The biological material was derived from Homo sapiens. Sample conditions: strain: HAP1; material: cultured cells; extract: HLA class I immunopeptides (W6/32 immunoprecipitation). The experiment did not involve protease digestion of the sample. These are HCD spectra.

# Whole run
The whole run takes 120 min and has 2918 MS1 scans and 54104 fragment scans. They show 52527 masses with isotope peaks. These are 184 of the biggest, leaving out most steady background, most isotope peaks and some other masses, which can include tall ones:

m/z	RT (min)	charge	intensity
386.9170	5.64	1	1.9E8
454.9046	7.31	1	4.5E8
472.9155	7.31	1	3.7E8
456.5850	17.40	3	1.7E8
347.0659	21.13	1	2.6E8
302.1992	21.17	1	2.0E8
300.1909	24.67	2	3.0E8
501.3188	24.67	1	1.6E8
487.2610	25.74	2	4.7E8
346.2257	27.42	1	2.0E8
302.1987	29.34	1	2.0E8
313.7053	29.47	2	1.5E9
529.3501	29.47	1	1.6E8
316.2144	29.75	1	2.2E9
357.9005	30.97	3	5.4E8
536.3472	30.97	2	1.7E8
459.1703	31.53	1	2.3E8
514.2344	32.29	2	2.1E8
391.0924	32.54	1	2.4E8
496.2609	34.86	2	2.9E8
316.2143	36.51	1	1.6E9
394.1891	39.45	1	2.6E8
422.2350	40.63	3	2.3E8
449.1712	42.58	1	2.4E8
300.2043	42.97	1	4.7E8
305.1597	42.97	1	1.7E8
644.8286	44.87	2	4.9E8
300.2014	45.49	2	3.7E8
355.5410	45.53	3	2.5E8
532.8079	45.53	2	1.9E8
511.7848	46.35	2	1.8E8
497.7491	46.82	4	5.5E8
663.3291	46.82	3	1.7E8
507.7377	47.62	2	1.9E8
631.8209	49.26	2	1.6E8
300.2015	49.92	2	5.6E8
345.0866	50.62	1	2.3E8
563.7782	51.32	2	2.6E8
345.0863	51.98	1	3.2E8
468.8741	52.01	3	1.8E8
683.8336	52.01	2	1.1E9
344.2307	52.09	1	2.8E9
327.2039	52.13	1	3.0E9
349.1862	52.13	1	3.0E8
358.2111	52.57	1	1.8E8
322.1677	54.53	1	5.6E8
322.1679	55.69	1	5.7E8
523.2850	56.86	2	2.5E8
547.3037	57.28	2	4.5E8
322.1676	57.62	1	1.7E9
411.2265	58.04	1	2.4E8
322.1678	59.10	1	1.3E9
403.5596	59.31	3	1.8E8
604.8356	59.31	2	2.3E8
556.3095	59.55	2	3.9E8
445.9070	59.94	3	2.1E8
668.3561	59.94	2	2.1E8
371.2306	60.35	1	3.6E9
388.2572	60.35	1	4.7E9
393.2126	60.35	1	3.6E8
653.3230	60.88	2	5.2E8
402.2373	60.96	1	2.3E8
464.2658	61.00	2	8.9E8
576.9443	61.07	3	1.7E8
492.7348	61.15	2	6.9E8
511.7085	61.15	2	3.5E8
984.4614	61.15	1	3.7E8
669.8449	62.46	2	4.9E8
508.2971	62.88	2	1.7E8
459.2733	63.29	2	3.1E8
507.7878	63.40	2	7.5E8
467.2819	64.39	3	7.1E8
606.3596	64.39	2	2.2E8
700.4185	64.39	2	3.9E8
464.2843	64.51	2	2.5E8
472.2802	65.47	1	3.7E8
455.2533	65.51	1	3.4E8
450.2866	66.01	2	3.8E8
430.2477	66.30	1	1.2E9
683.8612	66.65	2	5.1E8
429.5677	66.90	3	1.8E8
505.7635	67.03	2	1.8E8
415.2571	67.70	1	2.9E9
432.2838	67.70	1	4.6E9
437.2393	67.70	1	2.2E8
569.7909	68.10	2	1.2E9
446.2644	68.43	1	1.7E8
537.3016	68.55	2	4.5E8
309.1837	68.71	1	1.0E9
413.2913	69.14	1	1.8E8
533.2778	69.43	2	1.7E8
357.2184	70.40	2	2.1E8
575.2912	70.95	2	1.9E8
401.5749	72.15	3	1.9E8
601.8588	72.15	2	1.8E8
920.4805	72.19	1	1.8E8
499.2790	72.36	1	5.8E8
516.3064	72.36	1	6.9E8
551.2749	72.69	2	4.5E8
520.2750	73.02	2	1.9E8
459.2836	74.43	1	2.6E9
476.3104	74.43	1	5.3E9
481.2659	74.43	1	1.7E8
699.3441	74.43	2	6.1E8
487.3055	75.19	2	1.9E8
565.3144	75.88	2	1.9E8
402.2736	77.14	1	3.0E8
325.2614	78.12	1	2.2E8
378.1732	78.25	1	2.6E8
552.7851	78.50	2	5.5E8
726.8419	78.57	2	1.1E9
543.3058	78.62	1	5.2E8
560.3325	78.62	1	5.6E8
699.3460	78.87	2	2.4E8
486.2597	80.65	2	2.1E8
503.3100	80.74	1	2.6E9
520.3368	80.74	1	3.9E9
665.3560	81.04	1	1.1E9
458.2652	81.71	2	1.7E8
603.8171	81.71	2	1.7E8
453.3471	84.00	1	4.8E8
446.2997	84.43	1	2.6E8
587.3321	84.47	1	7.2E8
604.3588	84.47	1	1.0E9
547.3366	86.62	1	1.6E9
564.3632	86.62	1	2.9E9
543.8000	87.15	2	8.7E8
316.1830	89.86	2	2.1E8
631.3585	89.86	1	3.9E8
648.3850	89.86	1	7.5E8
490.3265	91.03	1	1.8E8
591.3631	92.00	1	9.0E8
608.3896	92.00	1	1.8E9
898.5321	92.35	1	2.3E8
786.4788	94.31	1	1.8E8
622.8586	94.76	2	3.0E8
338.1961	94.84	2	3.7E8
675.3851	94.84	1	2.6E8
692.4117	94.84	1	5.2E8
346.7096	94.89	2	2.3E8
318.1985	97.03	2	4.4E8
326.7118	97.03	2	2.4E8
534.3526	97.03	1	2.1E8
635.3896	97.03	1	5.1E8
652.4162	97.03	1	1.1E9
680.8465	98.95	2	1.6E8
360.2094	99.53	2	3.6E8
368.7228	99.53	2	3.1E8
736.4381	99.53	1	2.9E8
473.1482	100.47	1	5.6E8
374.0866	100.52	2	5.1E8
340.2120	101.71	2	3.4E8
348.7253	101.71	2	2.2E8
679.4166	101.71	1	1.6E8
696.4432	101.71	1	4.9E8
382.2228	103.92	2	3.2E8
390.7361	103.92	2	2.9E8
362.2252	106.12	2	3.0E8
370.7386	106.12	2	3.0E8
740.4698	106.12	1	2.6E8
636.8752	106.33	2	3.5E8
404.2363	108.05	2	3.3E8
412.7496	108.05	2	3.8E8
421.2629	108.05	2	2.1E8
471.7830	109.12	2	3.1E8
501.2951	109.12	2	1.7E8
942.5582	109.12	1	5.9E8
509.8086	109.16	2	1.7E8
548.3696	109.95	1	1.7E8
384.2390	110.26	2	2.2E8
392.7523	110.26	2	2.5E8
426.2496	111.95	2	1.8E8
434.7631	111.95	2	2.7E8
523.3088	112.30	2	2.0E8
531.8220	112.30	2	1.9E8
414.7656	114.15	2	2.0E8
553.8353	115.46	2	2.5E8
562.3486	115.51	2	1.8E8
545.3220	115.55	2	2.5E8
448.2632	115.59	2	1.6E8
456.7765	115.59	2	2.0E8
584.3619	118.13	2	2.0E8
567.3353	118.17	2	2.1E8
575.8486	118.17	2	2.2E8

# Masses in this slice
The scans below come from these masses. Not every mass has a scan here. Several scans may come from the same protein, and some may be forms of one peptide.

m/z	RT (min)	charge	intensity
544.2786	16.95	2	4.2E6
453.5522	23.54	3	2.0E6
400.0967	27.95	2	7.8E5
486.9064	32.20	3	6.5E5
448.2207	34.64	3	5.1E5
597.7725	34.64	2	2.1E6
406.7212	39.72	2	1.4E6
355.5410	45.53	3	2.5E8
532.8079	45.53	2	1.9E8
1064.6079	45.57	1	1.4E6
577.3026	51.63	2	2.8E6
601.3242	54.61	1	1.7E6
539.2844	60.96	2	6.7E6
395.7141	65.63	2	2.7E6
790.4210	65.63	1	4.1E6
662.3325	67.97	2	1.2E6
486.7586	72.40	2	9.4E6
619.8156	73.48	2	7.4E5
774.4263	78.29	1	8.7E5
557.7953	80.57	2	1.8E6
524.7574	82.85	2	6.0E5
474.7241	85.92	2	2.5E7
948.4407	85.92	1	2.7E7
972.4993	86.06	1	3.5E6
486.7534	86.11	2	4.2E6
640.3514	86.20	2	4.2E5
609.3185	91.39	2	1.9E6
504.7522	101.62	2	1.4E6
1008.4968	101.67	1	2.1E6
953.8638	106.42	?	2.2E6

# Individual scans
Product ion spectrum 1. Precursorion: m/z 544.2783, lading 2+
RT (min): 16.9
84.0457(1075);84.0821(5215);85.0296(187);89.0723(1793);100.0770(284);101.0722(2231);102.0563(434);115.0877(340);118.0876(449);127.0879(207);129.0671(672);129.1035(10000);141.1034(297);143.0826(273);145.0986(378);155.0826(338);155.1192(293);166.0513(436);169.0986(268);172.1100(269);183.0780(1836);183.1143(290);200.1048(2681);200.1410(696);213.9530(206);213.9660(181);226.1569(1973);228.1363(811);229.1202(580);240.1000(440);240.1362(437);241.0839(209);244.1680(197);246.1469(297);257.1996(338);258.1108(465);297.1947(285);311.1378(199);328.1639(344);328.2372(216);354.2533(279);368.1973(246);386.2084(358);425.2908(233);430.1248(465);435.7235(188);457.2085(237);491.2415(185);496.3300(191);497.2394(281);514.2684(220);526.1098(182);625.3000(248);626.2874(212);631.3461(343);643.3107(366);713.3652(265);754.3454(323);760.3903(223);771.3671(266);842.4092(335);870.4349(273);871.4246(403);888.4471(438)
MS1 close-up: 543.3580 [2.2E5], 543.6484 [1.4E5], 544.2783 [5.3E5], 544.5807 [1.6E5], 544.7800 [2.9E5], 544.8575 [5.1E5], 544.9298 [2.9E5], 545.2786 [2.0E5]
Peak identities:
y1 +V 118.09
y2 +Q 246.15
y5 +KQE 631.35
y6 +E 760.39
y7 +Q 888.45
b2 +AQ 200.10
b3 +Q 328.16
b4 +E 457.21
b6 +KQ 713.37
b7 +E 842.41
y1-18 100.08
y2-18 228.14
y2-17 229.12
y7-18 870.43
y7-17 871.42
y7-18^2+ 435.72
b2-17 183.08
b3-17 311.14
a2 172.11
internal QEK-18 368.20
internal QEK 386.21
internal QQEK 514.27
E-18 immonium 84.05
K-17 immonium 84.08
Q immonium 101.07
E immonium 102.06
Sequences that fit:
#1 AQQEKQEQV	0.99
Source protein: MICOS complex subunit MIC60 (IMMT, Q16891)

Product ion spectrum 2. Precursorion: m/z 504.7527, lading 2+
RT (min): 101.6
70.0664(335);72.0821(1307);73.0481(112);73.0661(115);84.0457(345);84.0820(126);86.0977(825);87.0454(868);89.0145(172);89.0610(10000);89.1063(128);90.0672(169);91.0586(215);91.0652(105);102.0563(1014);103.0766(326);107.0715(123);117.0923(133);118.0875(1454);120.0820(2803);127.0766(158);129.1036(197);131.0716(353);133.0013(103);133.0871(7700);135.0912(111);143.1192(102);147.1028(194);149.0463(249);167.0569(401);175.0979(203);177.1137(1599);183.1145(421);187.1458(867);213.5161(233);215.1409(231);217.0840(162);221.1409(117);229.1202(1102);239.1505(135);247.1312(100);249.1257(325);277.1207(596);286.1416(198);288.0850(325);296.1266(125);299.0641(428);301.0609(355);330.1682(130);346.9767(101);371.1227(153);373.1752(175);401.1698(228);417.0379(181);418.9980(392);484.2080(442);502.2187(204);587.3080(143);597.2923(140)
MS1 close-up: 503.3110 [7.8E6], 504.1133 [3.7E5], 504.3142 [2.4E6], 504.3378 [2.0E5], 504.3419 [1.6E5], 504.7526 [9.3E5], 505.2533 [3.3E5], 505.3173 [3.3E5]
Peak identities:
y1 +V 118.09
y2 +E 247.13
b2 +TI 215.14
b3 +D 330.17
b5 +DG 502.22
y2-18 229.12
b5-18 484.21
b6-18 597.29
a2 187.15
internal DGI 286.14
internal DDG 288.09
internal IDDG 401.17
V immonium 72.08
E-18 immonium 84.05
L/I immonium 86.10
E immonium 102.06
F immonium 120.08
Sequences that fit:
#1 TIDDGIFEV	0.99
Source protein: Heat shock 70 kDa protein 1-like (HSPA1L, P34931) (or a close relative)

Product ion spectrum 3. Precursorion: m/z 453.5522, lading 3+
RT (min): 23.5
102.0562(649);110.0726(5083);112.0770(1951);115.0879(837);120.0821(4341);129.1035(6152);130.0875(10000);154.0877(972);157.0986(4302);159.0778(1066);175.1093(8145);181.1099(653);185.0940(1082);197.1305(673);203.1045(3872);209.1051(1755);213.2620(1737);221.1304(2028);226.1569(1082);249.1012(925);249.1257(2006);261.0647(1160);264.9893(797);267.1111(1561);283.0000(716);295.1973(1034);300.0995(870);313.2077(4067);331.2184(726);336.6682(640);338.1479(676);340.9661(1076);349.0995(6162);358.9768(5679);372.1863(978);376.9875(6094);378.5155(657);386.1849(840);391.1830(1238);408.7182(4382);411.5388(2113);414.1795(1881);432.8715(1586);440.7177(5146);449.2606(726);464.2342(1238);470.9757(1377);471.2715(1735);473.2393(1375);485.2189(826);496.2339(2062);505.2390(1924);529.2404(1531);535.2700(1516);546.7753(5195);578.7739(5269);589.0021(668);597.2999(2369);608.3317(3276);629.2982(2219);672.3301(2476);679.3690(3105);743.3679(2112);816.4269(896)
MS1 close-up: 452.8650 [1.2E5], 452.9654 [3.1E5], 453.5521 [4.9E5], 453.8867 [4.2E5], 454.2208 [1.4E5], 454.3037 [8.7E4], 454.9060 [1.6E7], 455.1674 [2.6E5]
Peak identities:
y4 535.27
y5 +H 672.33
y5^2+ 336.67
y6 +A 743.37
y6^2+ 372.19
y7^2+ +H 440.72
y8^2+ +E 505.24
y9^2+ +F 578.77
y9^3+ 386.18
y10^2+ +T 629.30
b2 +TT 203.10
y4-64 471.27
y5-64 608.33
y6-64 679.37
y7-64 816.43
y7-64^2+ 408.72
y8-64^2+ 473.24
y8-18^2+ 496.23
y9-64^2+ 546.78
y10-64^2+ 597.30
b2-18 185.09
a2 175.11
internal EHA 338.15
internal FEH 414.18
internal FEHA 485.22
E immonium 102.06
H immonium 110.07
F immonium 120.08
Sequences that fit:
#1 TTFEHAHNM[+15.9949]RV	0.99
Source protein: Elongation factor 2 (EEF2, P13639)

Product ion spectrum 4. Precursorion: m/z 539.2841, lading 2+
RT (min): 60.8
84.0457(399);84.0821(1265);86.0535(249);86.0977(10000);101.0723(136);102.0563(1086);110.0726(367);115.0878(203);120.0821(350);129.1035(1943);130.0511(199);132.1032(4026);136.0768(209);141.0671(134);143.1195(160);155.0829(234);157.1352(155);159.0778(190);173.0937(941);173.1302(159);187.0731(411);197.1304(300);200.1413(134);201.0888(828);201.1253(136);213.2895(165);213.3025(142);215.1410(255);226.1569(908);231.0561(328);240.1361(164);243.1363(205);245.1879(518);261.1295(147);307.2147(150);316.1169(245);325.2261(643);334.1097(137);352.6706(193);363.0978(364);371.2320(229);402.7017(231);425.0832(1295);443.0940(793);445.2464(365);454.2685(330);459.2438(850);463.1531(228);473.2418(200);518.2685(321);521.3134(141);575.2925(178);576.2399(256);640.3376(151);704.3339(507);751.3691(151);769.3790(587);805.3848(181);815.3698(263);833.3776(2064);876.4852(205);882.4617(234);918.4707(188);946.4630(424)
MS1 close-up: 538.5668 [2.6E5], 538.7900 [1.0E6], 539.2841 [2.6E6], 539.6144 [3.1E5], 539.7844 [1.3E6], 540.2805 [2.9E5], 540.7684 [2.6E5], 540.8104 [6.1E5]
Peak identities:
y1 +L 132.10
y2 +I 245.19
b3 +KEL 371.23
b4 +M[+15.9949] 518.27
b5 +G 575.29
b6 +E 704.33
b6^2+ 352.67
b7 +E 833.38
b8 +I 946.46
b2-18 240.14
b4-64 454.27
b6-64 640.34
b7-64 769.38
b7-18 815.37
b8-64 882.46
a7 805.38
a8 918.47
internal GE-28 159.08
internal GE 187.07
internal EL-28 215.14
internal EL 243.14
internal LM[+15.9949] 261.13
internal GEE 316.12
internal M[+15.9949]GE 334.11
internal M[+15.9949]GEE 463.15
E-18 immonium 84.05
K-17 immonium 84.08
L/I immonium 86.10
E immonium 102.06
Sequences that fit:
#1 KELM[+15.9949]GEEIL	0.99
Source protein: Leucine--tRNA ligase, cytoplasmic (LARS1, Q9P2J5)

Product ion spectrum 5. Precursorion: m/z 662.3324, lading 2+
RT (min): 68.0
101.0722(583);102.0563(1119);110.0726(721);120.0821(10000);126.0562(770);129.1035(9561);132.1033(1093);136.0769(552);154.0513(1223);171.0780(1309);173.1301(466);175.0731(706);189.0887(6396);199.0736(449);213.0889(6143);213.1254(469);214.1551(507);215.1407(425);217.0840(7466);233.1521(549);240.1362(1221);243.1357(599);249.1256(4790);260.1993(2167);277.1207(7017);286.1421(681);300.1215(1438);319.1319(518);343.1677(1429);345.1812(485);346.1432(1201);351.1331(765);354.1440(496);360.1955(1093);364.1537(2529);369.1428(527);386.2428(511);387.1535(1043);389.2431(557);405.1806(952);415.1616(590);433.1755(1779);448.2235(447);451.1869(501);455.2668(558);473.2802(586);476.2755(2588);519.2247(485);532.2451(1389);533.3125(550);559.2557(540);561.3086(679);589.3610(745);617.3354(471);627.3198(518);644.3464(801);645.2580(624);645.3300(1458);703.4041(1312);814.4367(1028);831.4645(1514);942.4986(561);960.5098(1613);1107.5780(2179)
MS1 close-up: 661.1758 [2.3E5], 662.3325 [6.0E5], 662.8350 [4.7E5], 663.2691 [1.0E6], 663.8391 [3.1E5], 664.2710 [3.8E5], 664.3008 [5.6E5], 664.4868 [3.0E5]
Peak identities:
y1 +L 132.10
y2 +K 260.20
y3 +E 389.24
y4 +S 476.28
y5 +L 589.36
y6 +N 703.40
y7 +Q 831.46
y8 +E 960.51
y9 +F 1107.58
b2 +SE 217.08
b3 +F 364.15
y7-17 814.44
y8-18 942.50
b2-18 199.07
b3-18 346.14
a2 189.09
internal EF-28 249.13
internal EF 277.12
internal SEK 345.18
internal FEQ 405.18
internal FEQN 519.22
Q immonium 101.07
E immonium 102.06
F immonium 120.08
Sequences that fit:
#1 SEFEQNLSEKL	0.99
Source protein: MICOS complex subunit MIC60 (IMMT, Q16891)

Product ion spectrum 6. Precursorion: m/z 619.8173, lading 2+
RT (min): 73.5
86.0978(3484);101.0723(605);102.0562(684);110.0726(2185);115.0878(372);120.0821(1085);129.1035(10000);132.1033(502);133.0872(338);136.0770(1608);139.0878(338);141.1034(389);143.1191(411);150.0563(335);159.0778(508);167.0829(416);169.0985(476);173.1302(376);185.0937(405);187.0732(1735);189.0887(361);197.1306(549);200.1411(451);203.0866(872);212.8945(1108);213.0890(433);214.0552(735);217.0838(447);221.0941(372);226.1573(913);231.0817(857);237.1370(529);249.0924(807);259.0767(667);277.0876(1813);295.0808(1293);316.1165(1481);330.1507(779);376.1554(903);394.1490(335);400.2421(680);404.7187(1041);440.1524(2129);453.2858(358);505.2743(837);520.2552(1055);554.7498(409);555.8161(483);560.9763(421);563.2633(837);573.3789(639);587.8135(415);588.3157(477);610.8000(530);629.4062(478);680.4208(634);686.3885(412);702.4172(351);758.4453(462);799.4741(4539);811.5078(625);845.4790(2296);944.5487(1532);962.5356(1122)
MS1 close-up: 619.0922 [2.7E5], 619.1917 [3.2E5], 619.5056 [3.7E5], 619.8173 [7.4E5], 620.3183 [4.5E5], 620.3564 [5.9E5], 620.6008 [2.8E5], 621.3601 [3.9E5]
Peak identities:
y1 +L 132.10
y5 573.38
y6 +E 702.42
y7 +P 799.47
y7^2+ 400.24
y8 +Y 962.54
b2 +M[+15.9949]E 277.09
b3 +Y 440.15
b2-64 213.09
b2-18 259.08
b3-64 376.16
a2 249.09
prec-64^2+ 587.81
prec-18^2+ 610.80
L/I immonium 86.10
E immonium 102.06
Y immonium 136.08
prec-64^2+ 13C 588.32
Sequences that fit:
#1 M[+15.9949]EYPEAITRL	0.99
Source protein: Transcription factor p65 (RELA, Q04206)

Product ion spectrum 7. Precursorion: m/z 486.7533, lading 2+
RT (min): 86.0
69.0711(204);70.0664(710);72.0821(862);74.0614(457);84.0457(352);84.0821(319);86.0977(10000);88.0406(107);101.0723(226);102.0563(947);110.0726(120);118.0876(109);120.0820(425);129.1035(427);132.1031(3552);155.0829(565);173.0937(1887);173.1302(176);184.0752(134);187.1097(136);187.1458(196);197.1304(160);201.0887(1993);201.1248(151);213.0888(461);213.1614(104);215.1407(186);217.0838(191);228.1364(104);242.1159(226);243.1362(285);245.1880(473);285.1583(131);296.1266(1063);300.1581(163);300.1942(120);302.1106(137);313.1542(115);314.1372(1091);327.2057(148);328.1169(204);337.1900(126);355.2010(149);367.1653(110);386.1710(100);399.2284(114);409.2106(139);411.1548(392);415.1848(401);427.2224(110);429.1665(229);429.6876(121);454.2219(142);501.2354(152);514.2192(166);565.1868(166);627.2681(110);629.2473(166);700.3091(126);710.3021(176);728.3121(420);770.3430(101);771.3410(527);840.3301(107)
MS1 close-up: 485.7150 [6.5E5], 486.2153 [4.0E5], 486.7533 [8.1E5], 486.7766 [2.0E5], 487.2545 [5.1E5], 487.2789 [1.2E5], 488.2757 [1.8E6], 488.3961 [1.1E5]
Peak identities:
y1 +L 132.10
y2 +I 245.19
b2 +AE 201.09
b3 +V 300.16
b4 +D 415.18
b6 +PD 627.27
b7 +T 728.31
b7-18 710.30
a2 173.09
internal TI-28 187.15
internal TI-18 197.13
internal DP 213.09
internal TI 215.14
internal DT 217.08
internal PDT-18 296.13
internal PDT 314.14
internal DPD 328.12
internal PDTI 427.22
internal DPDT 429.17
P immonium 70.07
V immonium 72.08
T immonium 74.06
E-18 immonium 84.05
L/I immonium 86.10
D immonium 88.04
E immonium 102.06
Sequences that fit:
#1 AEVDPDTIL	0.99
Source protein: Polymerase delta-interacting protein 3 (POLDIP3, Q9BY77)

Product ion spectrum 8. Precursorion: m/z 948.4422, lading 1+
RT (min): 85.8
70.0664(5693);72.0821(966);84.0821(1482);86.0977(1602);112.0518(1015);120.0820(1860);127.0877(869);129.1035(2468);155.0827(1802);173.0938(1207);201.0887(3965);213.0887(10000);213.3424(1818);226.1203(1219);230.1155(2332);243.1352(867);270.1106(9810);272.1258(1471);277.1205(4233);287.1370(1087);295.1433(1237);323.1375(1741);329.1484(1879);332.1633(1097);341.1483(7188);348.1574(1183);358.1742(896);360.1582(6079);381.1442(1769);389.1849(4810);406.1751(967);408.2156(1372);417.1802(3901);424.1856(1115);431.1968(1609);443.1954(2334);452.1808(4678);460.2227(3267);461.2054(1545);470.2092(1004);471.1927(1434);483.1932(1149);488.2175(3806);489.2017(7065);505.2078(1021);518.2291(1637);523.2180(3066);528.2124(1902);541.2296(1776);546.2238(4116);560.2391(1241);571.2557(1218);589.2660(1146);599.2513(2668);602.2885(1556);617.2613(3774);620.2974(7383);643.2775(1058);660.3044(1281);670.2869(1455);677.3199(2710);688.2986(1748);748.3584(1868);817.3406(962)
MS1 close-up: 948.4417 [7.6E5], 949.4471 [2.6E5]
Peak identities:
y3 +FEL 408.22
y5 +PD 620.30
y6 +G 677.32
y7 +A 748.36
b2 +AE 201.09
b3 +A 272.13
b4 +G 329.15
b6 +PD 541.23
b7 +F 688.30
b8 +E 817.34
y2-18 243.14
y5-18 602.29
b6-18 523.22
b7-18 670.29
a2 173.09
a7 660.30
internal AGP 226.12
internal GPD 270.11
internal AGPD 341.15
internal PDF 360.16
internal GPDF 417.18
internal PDFE 489.20
P immonium 70.07
L/I immonium 86.10
F immonium 120.08
Sequences that fit:
#1 AEAGPDFEL	0.99
Source protein: Rhotekin (RTKN, Q9BST9)

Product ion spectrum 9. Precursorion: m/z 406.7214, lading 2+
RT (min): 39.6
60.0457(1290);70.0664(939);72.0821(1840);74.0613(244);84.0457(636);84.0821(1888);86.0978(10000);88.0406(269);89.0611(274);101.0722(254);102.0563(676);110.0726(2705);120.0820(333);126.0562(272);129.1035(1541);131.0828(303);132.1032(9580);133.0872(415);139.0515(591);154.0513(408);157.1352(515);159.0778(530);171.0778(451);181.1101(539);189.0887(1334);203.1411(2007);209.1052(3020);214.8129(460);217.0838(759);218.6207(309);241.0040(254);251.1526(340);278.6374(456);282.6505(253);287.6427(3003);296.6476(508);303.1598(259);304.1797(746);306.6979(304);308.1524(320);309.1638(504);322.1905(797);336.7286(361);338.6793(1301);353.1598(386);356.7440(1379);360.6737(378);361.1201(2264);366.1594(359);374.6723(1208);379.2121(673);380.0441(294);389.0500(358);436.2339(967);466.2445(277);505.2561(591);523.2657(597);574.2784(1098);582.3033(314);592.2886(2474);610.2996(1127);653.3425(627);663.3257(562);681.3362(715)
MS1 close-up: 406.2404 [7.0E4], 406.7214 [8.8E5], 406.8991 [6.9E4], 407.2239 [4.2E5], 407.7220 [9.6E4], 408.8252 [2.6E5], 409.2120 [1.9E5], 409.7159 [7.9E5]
Peak identities:
y1 +L 132.10
y2 +A 203.14
b2 +HA 209.11
b3 +L 322.19
b4 +G 379.21
b5 +G 436.23
b5^2+ 218.62
b6 +S 523.27
b7 +S 610.30
b8 +A 681.34
b3-18 304.18
b6-18 505.26
b7-18 592.29
b7-18^2+ 296.65
b8-18 663.33
a2 181.11
a7 582.30
a8 653.34
internal SA-28 131.08
internal SA 159.08
S immonium 60.05
L/I immonium 86.10
H immonium 110.07
Sequences that fit:
#1 HALGGSSAL	0.99
Source protein: BRISC and BRCA1-A complex member 2 (BABAM2, Q9NXR7)

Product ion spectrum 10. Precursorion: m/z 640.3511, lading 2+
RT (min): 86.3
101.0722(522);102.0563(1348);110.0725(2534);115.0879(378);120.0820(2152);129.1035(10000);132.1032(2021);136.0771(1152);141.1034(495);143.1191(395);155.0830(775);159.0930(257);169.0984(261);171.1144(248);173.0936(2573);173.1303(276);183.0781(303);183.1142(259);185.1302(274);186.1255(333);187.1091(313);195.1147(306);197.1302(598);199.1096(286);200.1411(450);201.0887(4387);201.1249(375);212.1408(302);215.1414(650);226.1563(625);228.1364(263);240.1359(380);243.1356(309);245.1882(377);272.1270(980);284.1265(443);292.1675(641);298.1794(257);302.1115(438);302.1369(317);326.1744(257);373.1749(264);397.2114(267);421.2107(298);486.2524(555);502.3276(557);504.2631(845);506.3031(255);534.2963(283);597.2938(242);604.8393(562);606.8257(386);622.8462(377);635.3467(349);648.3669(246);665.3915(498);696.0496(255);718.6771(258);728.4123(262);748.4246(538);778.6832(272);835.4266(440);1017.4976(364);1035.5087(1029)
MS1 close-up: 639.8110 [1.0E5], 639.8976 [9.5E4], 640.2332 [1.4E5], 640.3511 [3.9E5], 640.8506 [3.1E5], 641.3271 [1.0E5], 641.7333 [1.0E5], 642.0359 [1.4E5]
Peak identities:
y1 +L 132.10
y2 +I 245.19
y4 +KE 502.33
y5 +Y 665.39
b2 +AE 201.09
b3 +A 272.13
b9 1035.51
y5-17 648.37
b2-18 183.08
b6-18 597.29
b9-18 1017.50
a2 173.09
internal AET-18 284.13
internal AET 302.14
internal YKE 421.21
internal TLYK 506.30
internal LYKE 534.30
E immonium 102.06
Y immonium 136.08
Sequences that fit:
#1 AEAETLYKEIL	0.99
Source protein: Kinesin light chain 4 (KLC4, Q9NSK0)

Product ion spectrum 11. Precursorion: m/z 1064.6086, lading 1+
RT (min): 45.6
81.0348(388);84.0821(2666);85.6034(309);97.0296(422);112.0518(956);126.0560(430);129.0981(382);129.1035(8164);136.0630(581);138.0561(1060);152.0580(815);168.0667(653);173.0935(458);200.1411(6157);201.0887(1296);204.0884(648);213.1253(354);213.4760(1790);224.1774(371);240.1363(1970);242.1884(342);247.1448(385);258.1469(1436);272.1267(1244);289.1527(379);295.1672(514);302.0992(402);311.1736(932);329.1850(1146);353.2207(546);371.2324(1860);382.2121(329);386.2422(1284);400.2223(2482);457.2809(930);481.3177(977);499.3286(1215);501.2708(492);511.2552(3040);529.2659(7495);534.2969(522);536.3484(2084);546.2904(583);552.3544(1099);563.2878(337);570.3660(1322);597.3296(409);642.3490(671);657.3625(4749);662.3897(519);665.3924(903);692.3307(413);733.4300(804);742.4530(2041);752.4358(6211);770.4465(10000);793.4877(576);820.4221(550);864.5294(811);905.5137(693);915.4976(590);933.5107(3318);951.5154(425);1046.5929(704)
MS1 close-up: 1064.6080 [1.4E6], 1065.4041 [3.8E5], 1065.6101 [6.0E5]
Peak identities:
y2 +YL 295.17
y4 +KI 536.35
y5 +E 665.39
y6 +K 793.49
y7 +A 864.53
b2 +AE 201.09
b3 +A 272.13
b4 +K 400.22
b5 +E 529.27
b6 +K 657.36
b7 +I 770.45
b8 +Y 933.51
b4-18 382.21
b5-18 511.26
b7-18 752.44
b8-18 915.50
a2 173.09
a5 501.27
a7 742.45
a8 905.51
prec-18 1046.59
internal AK 200.14
internal KE-18 240.14
internal KI 242.19
internal KE 258.15
internal EAK-18 311.17
internal EAK 329.19
internal EKI-18 353.22
internal EKI 371.23
internal KEK 386.24
internal AKEK 457.28
internal KEKI 499.33
internal EKIY 534.30
K-17 immonium 84.08
Sequences that fit:
#1 AEAKEKIYL	0.99
Source protein: Leucine--tRNA ligase, cytoplasmic (LARS1, Q9P2J5)

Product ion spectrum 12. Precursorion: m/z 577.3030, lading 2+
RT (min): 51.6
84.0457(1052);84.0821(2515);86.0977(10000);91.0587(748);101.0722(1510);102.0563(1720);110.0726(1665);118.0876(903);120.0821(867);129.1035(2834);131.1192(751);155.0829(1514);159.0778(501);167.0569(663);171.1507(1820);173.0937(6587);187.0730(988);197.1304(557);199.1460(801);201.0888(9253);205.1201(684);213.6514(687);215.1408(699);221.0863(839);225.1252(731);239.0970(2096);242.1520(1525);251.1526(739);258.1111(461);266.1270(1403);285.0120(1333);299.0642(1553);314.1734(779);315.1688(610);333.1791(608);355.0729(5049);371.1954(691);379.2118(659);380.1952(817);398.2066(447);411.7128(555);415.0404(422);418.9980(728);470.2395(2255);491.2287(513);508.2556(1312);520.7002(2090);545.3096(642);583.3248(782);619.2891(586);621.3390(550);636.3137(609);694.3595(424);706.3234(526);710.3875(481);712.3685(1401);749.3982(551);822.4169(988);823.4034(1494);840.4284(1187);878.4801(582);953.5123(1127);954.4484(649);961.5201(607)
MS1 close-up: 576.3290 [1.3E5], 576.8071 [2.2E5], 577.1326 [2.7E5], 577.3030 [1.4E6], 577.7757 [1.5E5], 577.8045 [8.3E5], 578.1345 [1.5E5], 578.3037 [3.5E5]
Peak identities:
y1 +V 118.09
y2 +S 205.12
y3 +Q 333.18
y4 +H 470.24
y5 +L 583.32
y6 +E 712.37
y7 +Q 840.43
y8 +I 953.51
b2 +AE 201.09
b3 +I 314.17
y3-18 315.17
y6-18 694.36
y7-18 822.42
y7-17 823.40
y7-18^2+ 411.71
a2 173.09
internal IQ 242.15
internal LH 251.15
internal QE 258.11
internal HQ 266.13
internal EIQ 371.20
internal LHQ 379.21
internal ELH 380.20
internal QELH 508.26
E-18 immonium 84.05
L/I immonium 86.10
Q immonium 101.07
E immonium 102.06
H immonium 110.07
Sequences that fit:
#1 AEIQELHQSV	0.99
Source protein: Coiled-coil domain-containing protein 22 (CCDC22, O60826)

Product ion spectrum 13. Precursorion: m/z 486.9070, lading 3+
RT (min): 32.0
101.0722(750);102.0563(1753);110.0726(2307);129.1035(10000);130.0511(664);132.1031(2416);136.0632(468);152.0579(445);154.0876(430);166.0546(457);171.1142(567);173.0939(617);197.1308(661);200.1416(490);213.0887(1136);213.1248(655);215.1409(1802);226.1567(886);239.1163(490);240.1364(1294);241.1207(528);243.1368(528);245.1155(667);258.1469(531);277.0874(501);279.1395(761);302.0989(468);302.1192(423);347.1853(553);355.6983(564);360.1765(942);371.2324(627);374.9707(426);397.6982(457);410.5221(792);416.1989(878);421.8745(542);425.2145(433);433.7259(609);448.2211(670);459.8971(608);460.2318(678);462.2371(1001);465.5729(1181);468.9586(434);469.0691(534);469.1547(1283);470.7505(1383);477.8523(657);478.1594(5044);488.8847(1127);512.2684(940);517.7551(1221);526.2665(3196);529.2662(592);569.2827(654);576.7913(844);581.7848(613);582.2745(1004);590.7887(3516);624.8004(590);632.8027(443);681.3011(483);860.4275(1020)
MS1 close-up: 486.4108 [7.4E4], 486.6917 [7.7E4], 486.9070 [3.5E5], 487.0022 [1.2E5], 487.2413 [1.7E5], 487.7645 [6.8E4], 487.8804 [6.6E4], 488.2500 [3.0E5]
Peak identities:
y1 +L 132.10
y2 +M[+15.9949] 279.14
b2 +KE 258.15
b3 +I 371.23
b7^2+ 433.73
b8^2+ +G 462.24
b9^2+ +Q 526.27
b10^2+ +E 590.79
y2-64 215.14
y5-64 529.27
b2-18 240.14
b2-17 241.12
b7-17^2+ 425.21
b9-17^2+ 517.76
b10-18^2+ 581.78
b10-17^2+ 582.27
prec-64^3+ 465.57
Q immonium 101.07
E immonium 102.06
H immonium 110.07
Sequences that fit:
#1 KEIETHQGQEM[+15.9949]L	0.99
Source protein: Serine protease FAM111A (FAM111A, Q96PZ2)

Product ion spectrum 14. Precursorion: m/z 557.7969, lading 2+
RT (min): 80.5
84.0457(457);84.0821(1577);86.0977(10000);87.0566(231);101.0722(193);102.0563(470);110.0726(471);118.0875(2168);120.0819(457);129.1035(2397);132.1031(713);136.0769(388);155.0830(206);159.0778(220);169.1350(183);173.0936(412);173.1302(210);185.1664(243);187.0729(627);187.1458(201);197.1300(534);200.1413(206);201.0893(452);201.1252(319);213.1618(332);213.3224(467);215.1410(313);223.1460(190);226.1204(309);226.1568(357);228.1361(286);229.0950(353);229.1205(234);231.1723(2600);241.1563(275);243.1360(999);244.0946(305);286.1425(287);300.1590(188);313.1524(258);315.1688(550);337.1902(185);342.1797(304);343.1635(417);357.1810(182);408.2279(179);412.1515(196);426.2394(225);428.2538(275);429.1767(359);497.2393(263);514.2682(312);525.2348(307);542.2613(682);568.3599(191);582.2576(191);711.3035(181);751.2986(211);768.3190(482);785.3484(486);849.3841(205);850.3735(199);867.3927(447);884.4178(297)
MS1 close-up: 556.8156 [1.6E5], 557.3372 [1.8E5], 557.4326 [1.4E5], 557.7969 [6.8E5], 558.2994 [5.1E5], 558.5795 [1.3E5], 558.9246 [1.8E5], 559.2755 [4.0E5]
Peak identities:
y1 +V 118.09
y2 +I 231.17
b2 +AE 201.09
b4 +NN 429.18
b5 +L 542.26
b8 +GEG 785.35
b9 +V 884.42
y2-18 213.16
b4-17 412.15
b5-17 525.23
b6-17 582.26
b7-17 711.30
b8-17 768.32
b9-17 867.39
a2 173.09
a5 514.27
internal GE-28 159.08
internal GE 187.07
internal NL-28 200.14
internal NL 228.14
internal NN 229.10
internal EN 244.09
internal EGV 286.14
internal LGE 300.16
internal NNL 342.18
internal GEGV 343.16
internal LGEG 357.18
E-18 immonium 84.05
L/I immonium 86.10
N immonium 87.06
E immonium 102.06
Sequences that fit:
#1 AENNLGEGVIV	0.99
Source protein: Eukaryotic translation initiation factor 3 subunit C-like protein (EIF3CL, B5ME19) (or a close relative)

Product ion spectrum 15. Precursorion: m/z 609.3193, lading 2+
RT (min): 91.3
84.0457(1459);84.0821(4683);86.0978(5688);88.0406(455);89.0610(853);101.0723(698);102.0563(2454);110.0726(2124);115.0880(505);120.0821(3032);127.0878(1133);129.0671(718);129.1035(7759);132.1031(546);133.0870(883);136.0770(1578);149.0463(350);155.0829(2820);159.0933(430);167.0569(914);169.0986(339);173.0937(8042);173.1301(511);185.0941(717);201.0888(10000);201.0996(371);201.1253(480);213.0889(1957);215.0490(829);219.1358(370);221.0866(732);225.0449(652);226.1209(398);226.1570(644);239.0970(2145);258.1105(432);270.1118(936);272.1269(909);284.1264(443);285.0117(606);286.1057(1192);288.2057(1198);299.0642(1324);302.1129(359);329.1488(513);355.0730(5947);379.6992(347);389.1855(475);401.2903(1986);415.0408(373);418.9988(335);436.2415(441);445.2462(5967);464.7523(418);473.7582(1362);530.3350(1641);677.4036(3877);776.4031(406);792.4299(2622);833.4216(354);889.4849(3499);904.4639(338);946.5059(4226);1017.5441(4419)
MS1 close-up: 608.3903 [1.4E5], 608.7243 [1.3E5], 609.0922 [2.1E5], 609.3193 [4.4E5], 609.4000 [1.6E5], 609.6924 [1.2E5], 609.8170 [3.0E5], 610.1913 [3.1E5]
Against scan 8, this peptide measures about 269.19 Da heavier. The peaks in common include scan 8's b2, b3 and b4. Moved by the same mass: scan 8's y3 to 677.40 (y5 here), y5 to 889.48 (y7 here), y6 to 946.51 (y8 here), y7 to 1017.54 (y9 here).
Peak identities:
y1 +L 132.10
y2 +R 288.21
y3 +L 401.29
y4 +E 530.34
y5 +F 677.40
y6 +D 792.43
y7 +P 889.48
y7^2+ 445.25
y8 +G 946.51
y8^2+ 473.76
y9 +A 1017.54
b2 +AE 201.09
b3 +A 272.13
b4 +G 329.15
y7-18^2+ 436.24
y8-18^2+ 464.75
a2 173.09
internal AG-28 101.07
internal GP-28 127.09
internal AG 129.07
internal GP 155.08
internal PD-28 185.09
internal PD 213.09
internal AGP 226.12
internal EAG 258.11
internal GPD 270.11
E-18 immonium 84.05
L/I immonium 86.10
D immonium 88.04
E immonium 102.06
F immonium 120.08
Sequences that fit:
#1 AEAGPDFELRL	0.99
Source protein: Rhotekin (RTKN, Q9BST9)

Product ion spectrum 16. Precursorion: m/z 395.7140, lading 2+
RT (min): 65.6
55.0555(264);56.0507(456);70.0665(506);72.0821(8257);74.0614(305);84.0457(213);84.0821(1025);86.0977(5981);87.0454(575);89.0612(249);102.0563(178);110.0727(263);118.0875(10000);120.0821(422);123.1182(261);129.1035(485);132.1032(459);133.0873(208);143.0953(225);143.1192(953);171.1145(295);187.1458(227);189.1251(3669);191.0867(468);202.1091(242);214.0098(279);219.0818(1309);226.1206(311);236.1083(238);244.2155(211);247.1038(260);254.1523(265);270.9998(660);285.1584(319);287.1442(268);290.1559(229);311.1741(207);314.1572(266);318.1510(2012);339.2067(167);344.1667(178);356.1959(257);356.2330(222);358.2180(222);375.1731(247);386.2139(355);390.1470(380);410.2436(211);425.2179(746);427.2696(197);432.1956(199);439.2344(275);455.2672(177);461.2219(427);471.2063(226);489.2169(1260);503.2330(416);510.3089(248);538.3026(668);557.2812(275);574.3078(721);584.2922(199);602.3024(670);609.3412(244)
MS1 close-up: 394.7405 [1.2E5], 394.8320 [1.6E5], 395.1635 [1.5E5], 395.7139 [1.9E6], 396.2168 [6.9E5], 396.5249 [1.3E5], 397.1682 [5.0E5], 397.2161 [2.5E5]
Peak identities:
y1 +V 118.09
y2 +A 189.13
b2 +M[+15.9949]A 219.08
b3 +V 318.15
b4 +G 375.17
b5 +G 432.20
b6 +G 489.22
b7 +L 602.30
y2-18 171.11
b3-64 254.15
b4-64 311.17
b6-64 425.22
b6-18 471.21
b7-64 538.30
b7-18 584.29
b8-64 609.34
a2 191.09
a3 290.16
a6 461.22
a7 574.31
internal AVGG 285.16
V immonium 72.08
L/I immonium 86.10
Sequences that fit:
#1 M[+15.9949]AVGGGLAV	0.99
Source protein: Interferon alpha-inducible protein 6 (IFI6, P09912)

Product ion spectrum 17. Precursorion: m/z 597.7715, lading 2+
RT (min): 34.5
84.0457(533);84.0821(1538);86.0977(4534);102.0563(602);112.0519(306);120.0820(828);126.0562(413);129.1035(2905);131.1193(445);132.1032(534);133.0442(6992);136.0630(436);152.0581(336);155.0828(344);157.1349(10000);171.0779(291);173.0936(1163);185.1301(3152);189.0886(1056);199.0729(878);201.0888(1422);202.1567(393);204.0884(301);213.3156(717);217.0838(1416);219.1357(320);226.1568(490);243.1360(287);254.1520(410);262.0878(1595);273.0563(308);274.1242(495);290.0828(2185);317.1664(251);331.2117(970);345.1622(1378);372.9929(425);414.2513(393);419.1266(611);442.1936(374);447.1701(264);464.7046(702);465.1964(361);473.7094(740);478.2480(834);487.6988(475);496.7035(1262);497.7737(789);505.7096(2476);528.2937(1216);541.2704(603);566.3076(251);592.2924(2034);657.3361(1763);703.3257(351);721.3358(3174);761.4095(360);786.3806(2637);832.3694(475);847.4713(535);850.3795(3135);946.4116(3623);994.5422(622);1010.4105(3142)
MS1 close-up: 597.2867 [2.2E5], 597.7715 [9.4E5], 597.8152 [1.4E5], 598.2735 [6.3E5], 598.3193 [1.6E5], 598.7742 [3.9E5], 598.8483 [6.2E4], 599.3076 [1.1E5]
Peak identities:
y3 +RGV 331.21
y4 +M[+15.9949] 478.25
y5 +N 592.29
y6 +E 721.34
y7 +E 850.38
b4 345.16
y4-64 414.25
y5-64 528.29
y6-64 657.34
y6-18 703.33
y7-64 786.38
y7-18 832.37
a4 317.17
E-18 immonium 84.05
L/I immonium 86.10
E immonium 102.06
Sequences that fit:
#1 GALCEENM[+15.9949]RGV	0.90
Source protein: Elongation factor 2 (EEF2, P13639)

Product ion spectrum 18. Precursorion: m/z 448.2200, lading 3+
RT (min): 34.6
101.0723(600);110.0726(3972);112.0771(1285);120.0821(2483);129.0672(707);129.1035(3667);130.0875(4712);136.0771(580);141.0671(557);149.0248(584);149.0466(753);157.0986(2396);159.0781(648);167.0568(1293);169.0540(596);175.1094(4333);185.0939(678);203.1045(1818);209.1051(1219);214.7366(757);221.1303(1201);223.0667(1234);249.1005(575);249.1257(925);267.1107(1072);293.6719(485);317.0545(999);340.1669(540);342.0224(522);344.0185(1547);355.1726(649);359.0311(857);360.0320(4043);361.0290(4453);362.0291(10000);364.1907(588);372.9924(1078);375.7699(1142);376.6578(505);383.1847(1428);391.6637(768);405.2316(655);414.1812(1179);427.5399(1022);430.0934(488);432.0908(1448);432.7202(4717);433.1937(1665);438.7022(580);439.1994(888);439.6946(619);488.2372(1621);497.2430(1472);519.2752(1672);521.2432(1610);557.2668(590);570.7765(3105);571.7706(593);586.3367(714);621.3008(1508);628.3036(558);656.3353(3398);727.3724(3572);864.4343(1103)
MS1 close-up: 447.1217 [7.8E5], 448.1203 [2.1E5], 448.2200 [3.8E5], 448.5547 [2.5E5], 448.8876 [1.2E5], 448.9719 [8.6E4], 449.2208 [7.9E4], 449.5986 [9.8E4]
Relative to scan 3, the neutral mass is about 16.00 Da lighter. Recurring here: scan 3's b2. Shifted by that mass, divided by the ion's charge: that scan's y4 to 519.28, y5 to 656.34, y6 to 727.37, y6^2+ to 364.19, y7^2+ to 432.72.
Peak identities:
y3 +MRV 405.23
y4 +N 519.28
y5 +H 656.34
y6 +A 727.37
y6^2+ 364.19
y7 +H 864.43
y7^2+ 432.72
y8^2+ +E 497.24
y9^2+ +F 570.78
y10^2+ +T 621.30
b2 +TT 203.10
y8-18^2+ 488.24
b2-18 185.09
a2 175.11
internal FEH 414.18
H immonium 110.07
F immonium 120.08
Sequences that fit:
#1 TTFEHAHNMRV	0.99
Source protein: Elongation factor 2 (EEF2, P13639)

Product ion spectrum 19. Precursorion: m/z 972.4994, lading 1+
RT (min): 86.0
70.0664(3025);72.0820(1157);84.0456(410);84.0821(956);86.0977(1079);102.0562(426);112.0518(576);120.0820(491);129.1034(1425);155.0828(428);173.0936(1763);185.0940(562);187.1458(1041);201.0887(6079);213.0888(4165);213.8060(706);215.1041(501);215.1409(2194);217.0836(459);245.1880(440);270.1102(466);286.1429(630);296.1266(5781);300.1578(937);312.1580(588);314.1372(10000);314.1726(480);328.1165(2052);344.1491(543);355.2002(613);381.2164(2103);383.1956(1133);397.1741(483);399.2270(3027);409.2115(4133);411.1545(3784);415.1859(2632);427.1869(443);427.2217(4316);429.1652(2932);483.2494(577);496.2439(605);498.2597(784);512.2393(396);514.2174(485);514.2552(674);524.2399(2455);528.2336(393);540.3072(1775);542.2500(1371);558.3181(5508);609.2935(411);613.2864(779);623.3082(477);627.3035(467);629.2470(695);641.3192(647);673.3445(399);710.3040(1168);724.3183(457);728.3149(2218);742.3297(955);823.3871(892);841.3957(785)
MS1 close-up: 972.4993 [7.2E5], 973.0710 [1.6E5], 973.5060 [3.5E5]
The same neutral mass as scan 7, in a different charge state and at about the same time. Recurring here: that scan's b2, b3, b4, b7 and y2.
Peak identities:
y2 +IL 245.19
y5 +PDT 558.32
y6 +D 673.34
b2 +AE 201.09
b3 +V 300.16
b4 +D 415.19
b5 +P 512.24
b7 +DT 728.31
b8 +I 841.40
y5-18 540.31
b4-18 397.17
b7-18 710.30
b8-18 823.39
a2 173.09
internal PDT-18 296.13
internal VDP 312.16
internal PDT 314.14
internal DPD 328.12
internal EVD 344.15
internal VDPD 427.19
internal PDTI 427.22
internal DPDT 429.17
P immonium 70.07
V immonium 72.08
E-18 immonium 84.05
L/I immonium 86.10
E immonium 102.06
Sequences that fit:
#1 AEVDPDTIL	0.99
Source protein: Polymerase delta-interacting protein 3 (POLDIP3, Q9BY77)

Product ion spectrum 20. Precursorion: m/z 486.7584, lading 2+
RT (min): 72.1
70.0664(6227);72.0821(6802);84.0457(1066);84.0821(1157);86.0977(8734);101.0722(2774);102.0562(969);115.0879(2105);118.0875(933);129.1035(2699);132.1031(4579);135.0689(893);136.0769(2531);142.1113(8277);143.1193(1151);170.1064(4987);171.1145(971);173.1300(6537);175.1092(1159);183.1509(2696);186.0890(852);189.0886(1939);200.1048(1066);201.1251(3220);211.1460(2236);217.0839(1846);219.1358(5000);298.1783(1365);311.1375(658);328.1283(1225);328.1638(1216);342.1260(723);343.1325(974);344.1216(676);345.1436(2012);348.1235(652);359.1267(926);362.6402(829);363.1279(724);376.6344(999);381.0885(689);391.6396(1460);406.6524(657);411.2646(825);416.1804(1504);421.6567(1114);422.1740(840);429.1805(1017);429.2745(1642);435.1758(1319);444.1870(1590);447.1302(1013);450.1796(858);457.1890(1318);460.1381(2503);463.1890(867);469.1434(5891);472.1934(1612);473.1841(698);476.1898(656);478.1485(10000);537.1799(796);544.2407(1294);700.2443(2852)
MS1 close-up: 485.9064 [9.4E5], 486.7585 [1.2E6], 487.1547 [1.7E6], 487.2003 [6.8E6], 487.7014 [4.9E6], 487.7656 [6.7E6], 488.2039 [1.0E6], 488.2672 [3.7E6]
Peak identities:
y1 +L 132.10
y2 +S 219.14
y4 +PL 429.27
b2 +SE 217.08
b3 +Q 345.14
b4 +A 416.18
b5 +Q 544.24
y2-18 201.13
y4-18 411.26
a2 189.09
internal PLS 298.18
internal QAQ 328.16
P immonium 70.07
E-18 immonium 84.05
L/I immonium 86.10
Q immonium 101.07
E immonium 102.06
Sequences that fit:
#1 SEQAQPLSL	0.99
Source protein: Transcription factor 7-like 1 (TCF7L1, Q9HCS4)

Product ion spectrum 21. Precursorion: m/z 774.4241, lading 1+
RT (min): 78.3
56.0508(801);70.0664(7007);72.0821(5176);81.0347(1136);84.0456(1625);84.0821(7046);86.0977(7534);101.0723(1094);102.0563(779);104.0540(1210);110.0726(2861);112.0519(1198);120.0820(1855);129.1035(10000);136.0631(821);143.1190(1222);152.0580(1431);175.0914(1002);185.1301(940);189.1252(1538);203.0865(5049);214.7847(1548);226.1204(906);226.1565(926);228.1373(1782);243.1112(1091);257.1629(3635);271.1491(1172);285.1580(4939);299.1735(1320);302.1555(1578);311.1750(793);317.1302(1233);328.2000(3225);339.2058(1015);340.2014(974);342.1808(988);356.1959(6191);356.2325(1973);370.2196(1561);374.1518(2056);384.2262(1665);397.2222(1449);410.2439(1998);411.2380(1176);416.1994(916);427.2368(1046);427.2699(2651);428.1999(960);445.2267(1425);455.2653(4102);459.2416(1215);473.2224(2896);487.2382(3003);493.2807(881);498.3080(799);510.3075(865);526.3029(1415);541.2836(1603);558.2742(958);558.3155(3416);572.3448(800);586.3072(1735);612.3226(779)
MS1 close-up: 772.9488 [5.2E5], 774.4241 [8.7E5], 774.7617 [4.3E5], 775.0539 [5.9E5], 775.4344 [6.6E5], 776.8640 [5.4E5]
Compared with scan 16, the neutral mass is about 16.00 Da lighter. Shared peaks include that scan's y2. Moved by the same mass: scan 16's b2 to 203.09, b3 to 302.16, b5 to 416.20, b6 to 473.22, b7 to 586.31.
Peak identities:
y2 +AV 189.13
y7 572.34
b2 +MA 203.09
b3 +V 302.16
b5 +GG 416.20
b6 +G 473.22
b7 +L 586.31
a2 175.09
a6 445.23
a7 558.32
internal AVG 228.14
internal AVGG 285.16
internal GGLA 299.17
V immonium 72.08
L/I immonium 86.10
M immonium 104.05
Sequences that fit:
#1 MAVGGGLAV	0.95
Source protein: Interferon alpha-inducible protein 6 (IFI6, P09912)

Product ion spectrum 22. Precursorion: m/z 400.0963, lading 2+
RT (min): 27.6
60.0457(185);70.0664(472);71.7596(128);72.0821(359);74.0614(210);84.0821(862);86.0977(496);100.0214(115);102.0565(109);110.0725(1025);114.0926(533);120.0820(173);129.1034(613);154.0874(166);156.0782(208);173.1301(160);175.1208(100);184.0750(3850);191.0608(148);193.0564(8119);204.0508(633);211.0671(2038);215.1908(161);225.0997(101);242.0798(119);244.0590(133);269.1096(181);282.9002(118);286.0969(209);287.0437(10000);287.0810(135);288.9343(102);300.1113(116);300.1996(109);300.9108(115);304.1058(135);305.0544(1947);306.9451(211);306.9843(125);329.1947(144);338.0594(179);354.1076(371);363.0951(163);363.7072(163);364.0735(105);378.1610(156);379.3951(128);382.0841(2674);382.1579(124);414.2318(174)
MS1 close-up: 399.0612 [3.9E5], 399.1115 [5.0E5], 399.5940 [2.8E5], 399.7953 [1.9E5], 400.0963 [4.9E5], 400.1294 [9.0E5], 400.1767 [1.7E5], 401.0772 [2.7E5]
Peak identities: nothing assigned
Sequences that fit: no peptide assigned

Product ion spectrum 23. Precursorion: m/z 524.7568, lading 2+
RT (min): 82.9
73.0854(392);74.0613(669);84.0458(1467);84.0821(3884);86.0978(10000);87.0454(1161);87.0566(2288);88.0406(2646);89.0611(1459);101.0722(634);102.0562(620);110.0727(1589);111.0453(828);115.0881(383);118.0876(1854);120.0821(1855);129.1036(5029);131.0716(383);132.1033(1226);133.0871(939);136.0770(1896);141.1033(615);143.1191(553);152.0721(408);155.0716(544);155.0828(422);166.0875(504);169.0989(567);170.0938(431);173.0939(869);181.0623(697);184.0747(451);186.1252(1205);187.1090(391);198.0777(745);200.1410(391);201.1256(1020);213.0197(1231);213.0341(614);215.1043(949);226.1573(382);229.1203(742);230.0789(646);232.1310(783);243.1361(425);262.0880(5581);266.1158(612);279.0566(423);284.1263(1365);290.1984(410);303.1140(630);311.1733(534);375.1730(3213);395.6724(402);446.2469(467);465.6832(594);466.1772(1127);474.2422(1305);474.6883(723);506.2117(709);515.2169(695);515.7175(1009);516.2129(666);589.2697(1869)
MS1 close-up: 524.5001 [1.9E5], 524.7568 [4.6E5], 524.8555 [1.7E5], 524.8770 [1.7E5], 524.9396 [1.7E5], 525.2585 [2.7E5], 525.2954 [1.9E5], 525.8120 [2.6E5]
Peak identities:
y1 +V 118.09
y2 +N 232.13
b2 +NM[+15.9949] 262.09
b3 +I 375.17
b4 +V 474.24
b5 +D 589.27
y2-17 215.10
b3-64 311.17
a1 87.06
a4 446.25
L/I immonium 86.10
D immonium 88.04
Sequences that fit:
#1 NM[+15.9949]IVDLDNV	0.99
Source protein: MICOS complex subunit MIC60 (IMMT, Q16891)

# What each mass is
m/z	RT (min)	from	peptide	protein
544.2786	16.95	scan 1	AQQEKQEQV	IMMT
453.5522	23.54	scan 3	TTFEHAHNM[+15.9949]RV	EEF2
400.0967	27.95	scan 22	unlabelled	-
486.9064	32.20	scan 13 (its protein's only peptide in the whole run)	KEIETHQGQEM[+15.9949]L	FAM111A (rests on one peptide)
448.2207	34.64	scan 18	TTFEHAHNMRV	EEF2
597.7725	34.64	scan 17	GALCEENM[+15.9949]RGV	EEF2
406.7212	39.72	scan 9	HALGGSSAL	BABAM2
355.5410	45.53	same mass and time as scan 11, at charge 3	AEAKEKIYL	LARS1
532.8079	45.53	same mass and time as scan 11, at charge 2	AEAKEKIYL	LARS1
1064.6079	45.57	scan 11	AEAKEKIYL	LARS1
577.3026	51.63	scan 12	AEIQELHQSV	CCDC22
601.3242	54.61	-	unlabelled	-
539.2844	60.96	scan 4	KELM[+15.9949]GEEIL	LARS1
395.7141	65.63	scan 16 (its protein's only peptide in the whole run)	M[+15.9949]AVGGGLAV	IFI6 (rests on one peptide)
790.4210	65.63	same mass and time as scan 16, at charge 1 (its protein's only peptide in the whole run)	M[+15.9949]AVGGGLAV	IFI6 (rests on one peptide)
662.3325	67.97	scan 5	SEFEQNLSEKL	IMMT
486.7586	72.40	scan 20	SEQAQPLSL	TCF7L1
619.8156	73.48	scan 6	M[+15.9949]EYPEAITRL	RELA
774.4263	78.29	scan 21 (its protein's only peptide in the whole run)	MAVGGGLAV	IFI6 (rests on one peptide)
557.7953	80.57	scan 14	AENNLGEGVIV	EIF3CL (or a close relative)
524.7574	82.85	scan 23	NM[+15.9949]IVDLDNV	IMMT
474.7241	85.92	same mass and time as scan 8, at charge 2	AEAGPDFEL	RTKN
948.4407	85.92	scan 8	AEAGPDFEL	RTKN
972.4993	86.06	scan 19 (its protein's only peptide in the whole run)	AEVDPDTIL	POLDIP3 (rests on one peptide)
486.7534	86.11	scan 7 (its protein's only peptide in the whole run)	AEVDPDTIL	POLDIP3 (rests on one peptide)
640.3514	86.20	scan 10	AEAETLYKEIL	KLC4
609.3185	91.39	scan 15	AEAGPDFELRL	RTKN
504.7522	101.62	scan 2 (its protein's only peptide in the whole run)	TIDDGIFEV	HSPA1L (or a close relative) (rests on one peptide)
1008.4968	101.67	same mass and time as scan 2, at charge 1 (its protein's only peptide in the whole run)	TIDDGIFEV	HSPA1L (or a close relative) (rests on one peptide)
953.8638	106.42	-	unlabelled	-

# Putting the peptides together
- Scans 1, 5 and 23: 3 peptides of MICOS complex subunit MIC60 (IMMT, Q16891). These scans cover residues 207-215, 333-341 and 507-517 of its 758 residues.
- Scans 3, 17 and 18: 2 peptides of Elongation factor 2 (EEF2, P13639). These scans cover residues 486-496 and 690-700 of its 858 residues.
- Scans 4 and 11: 2 peptides of Leucine--tRNA ligase, cytoplasmic (LARS1, Q9P2J5). These scans cover residues 350-358 and 461-469 of its 1176 residues.
- Scans 8 and 15: 2 peptides of Rhotekin (RTKN, Q9BST9). These scans cover residues 183-193 of its 563 residues.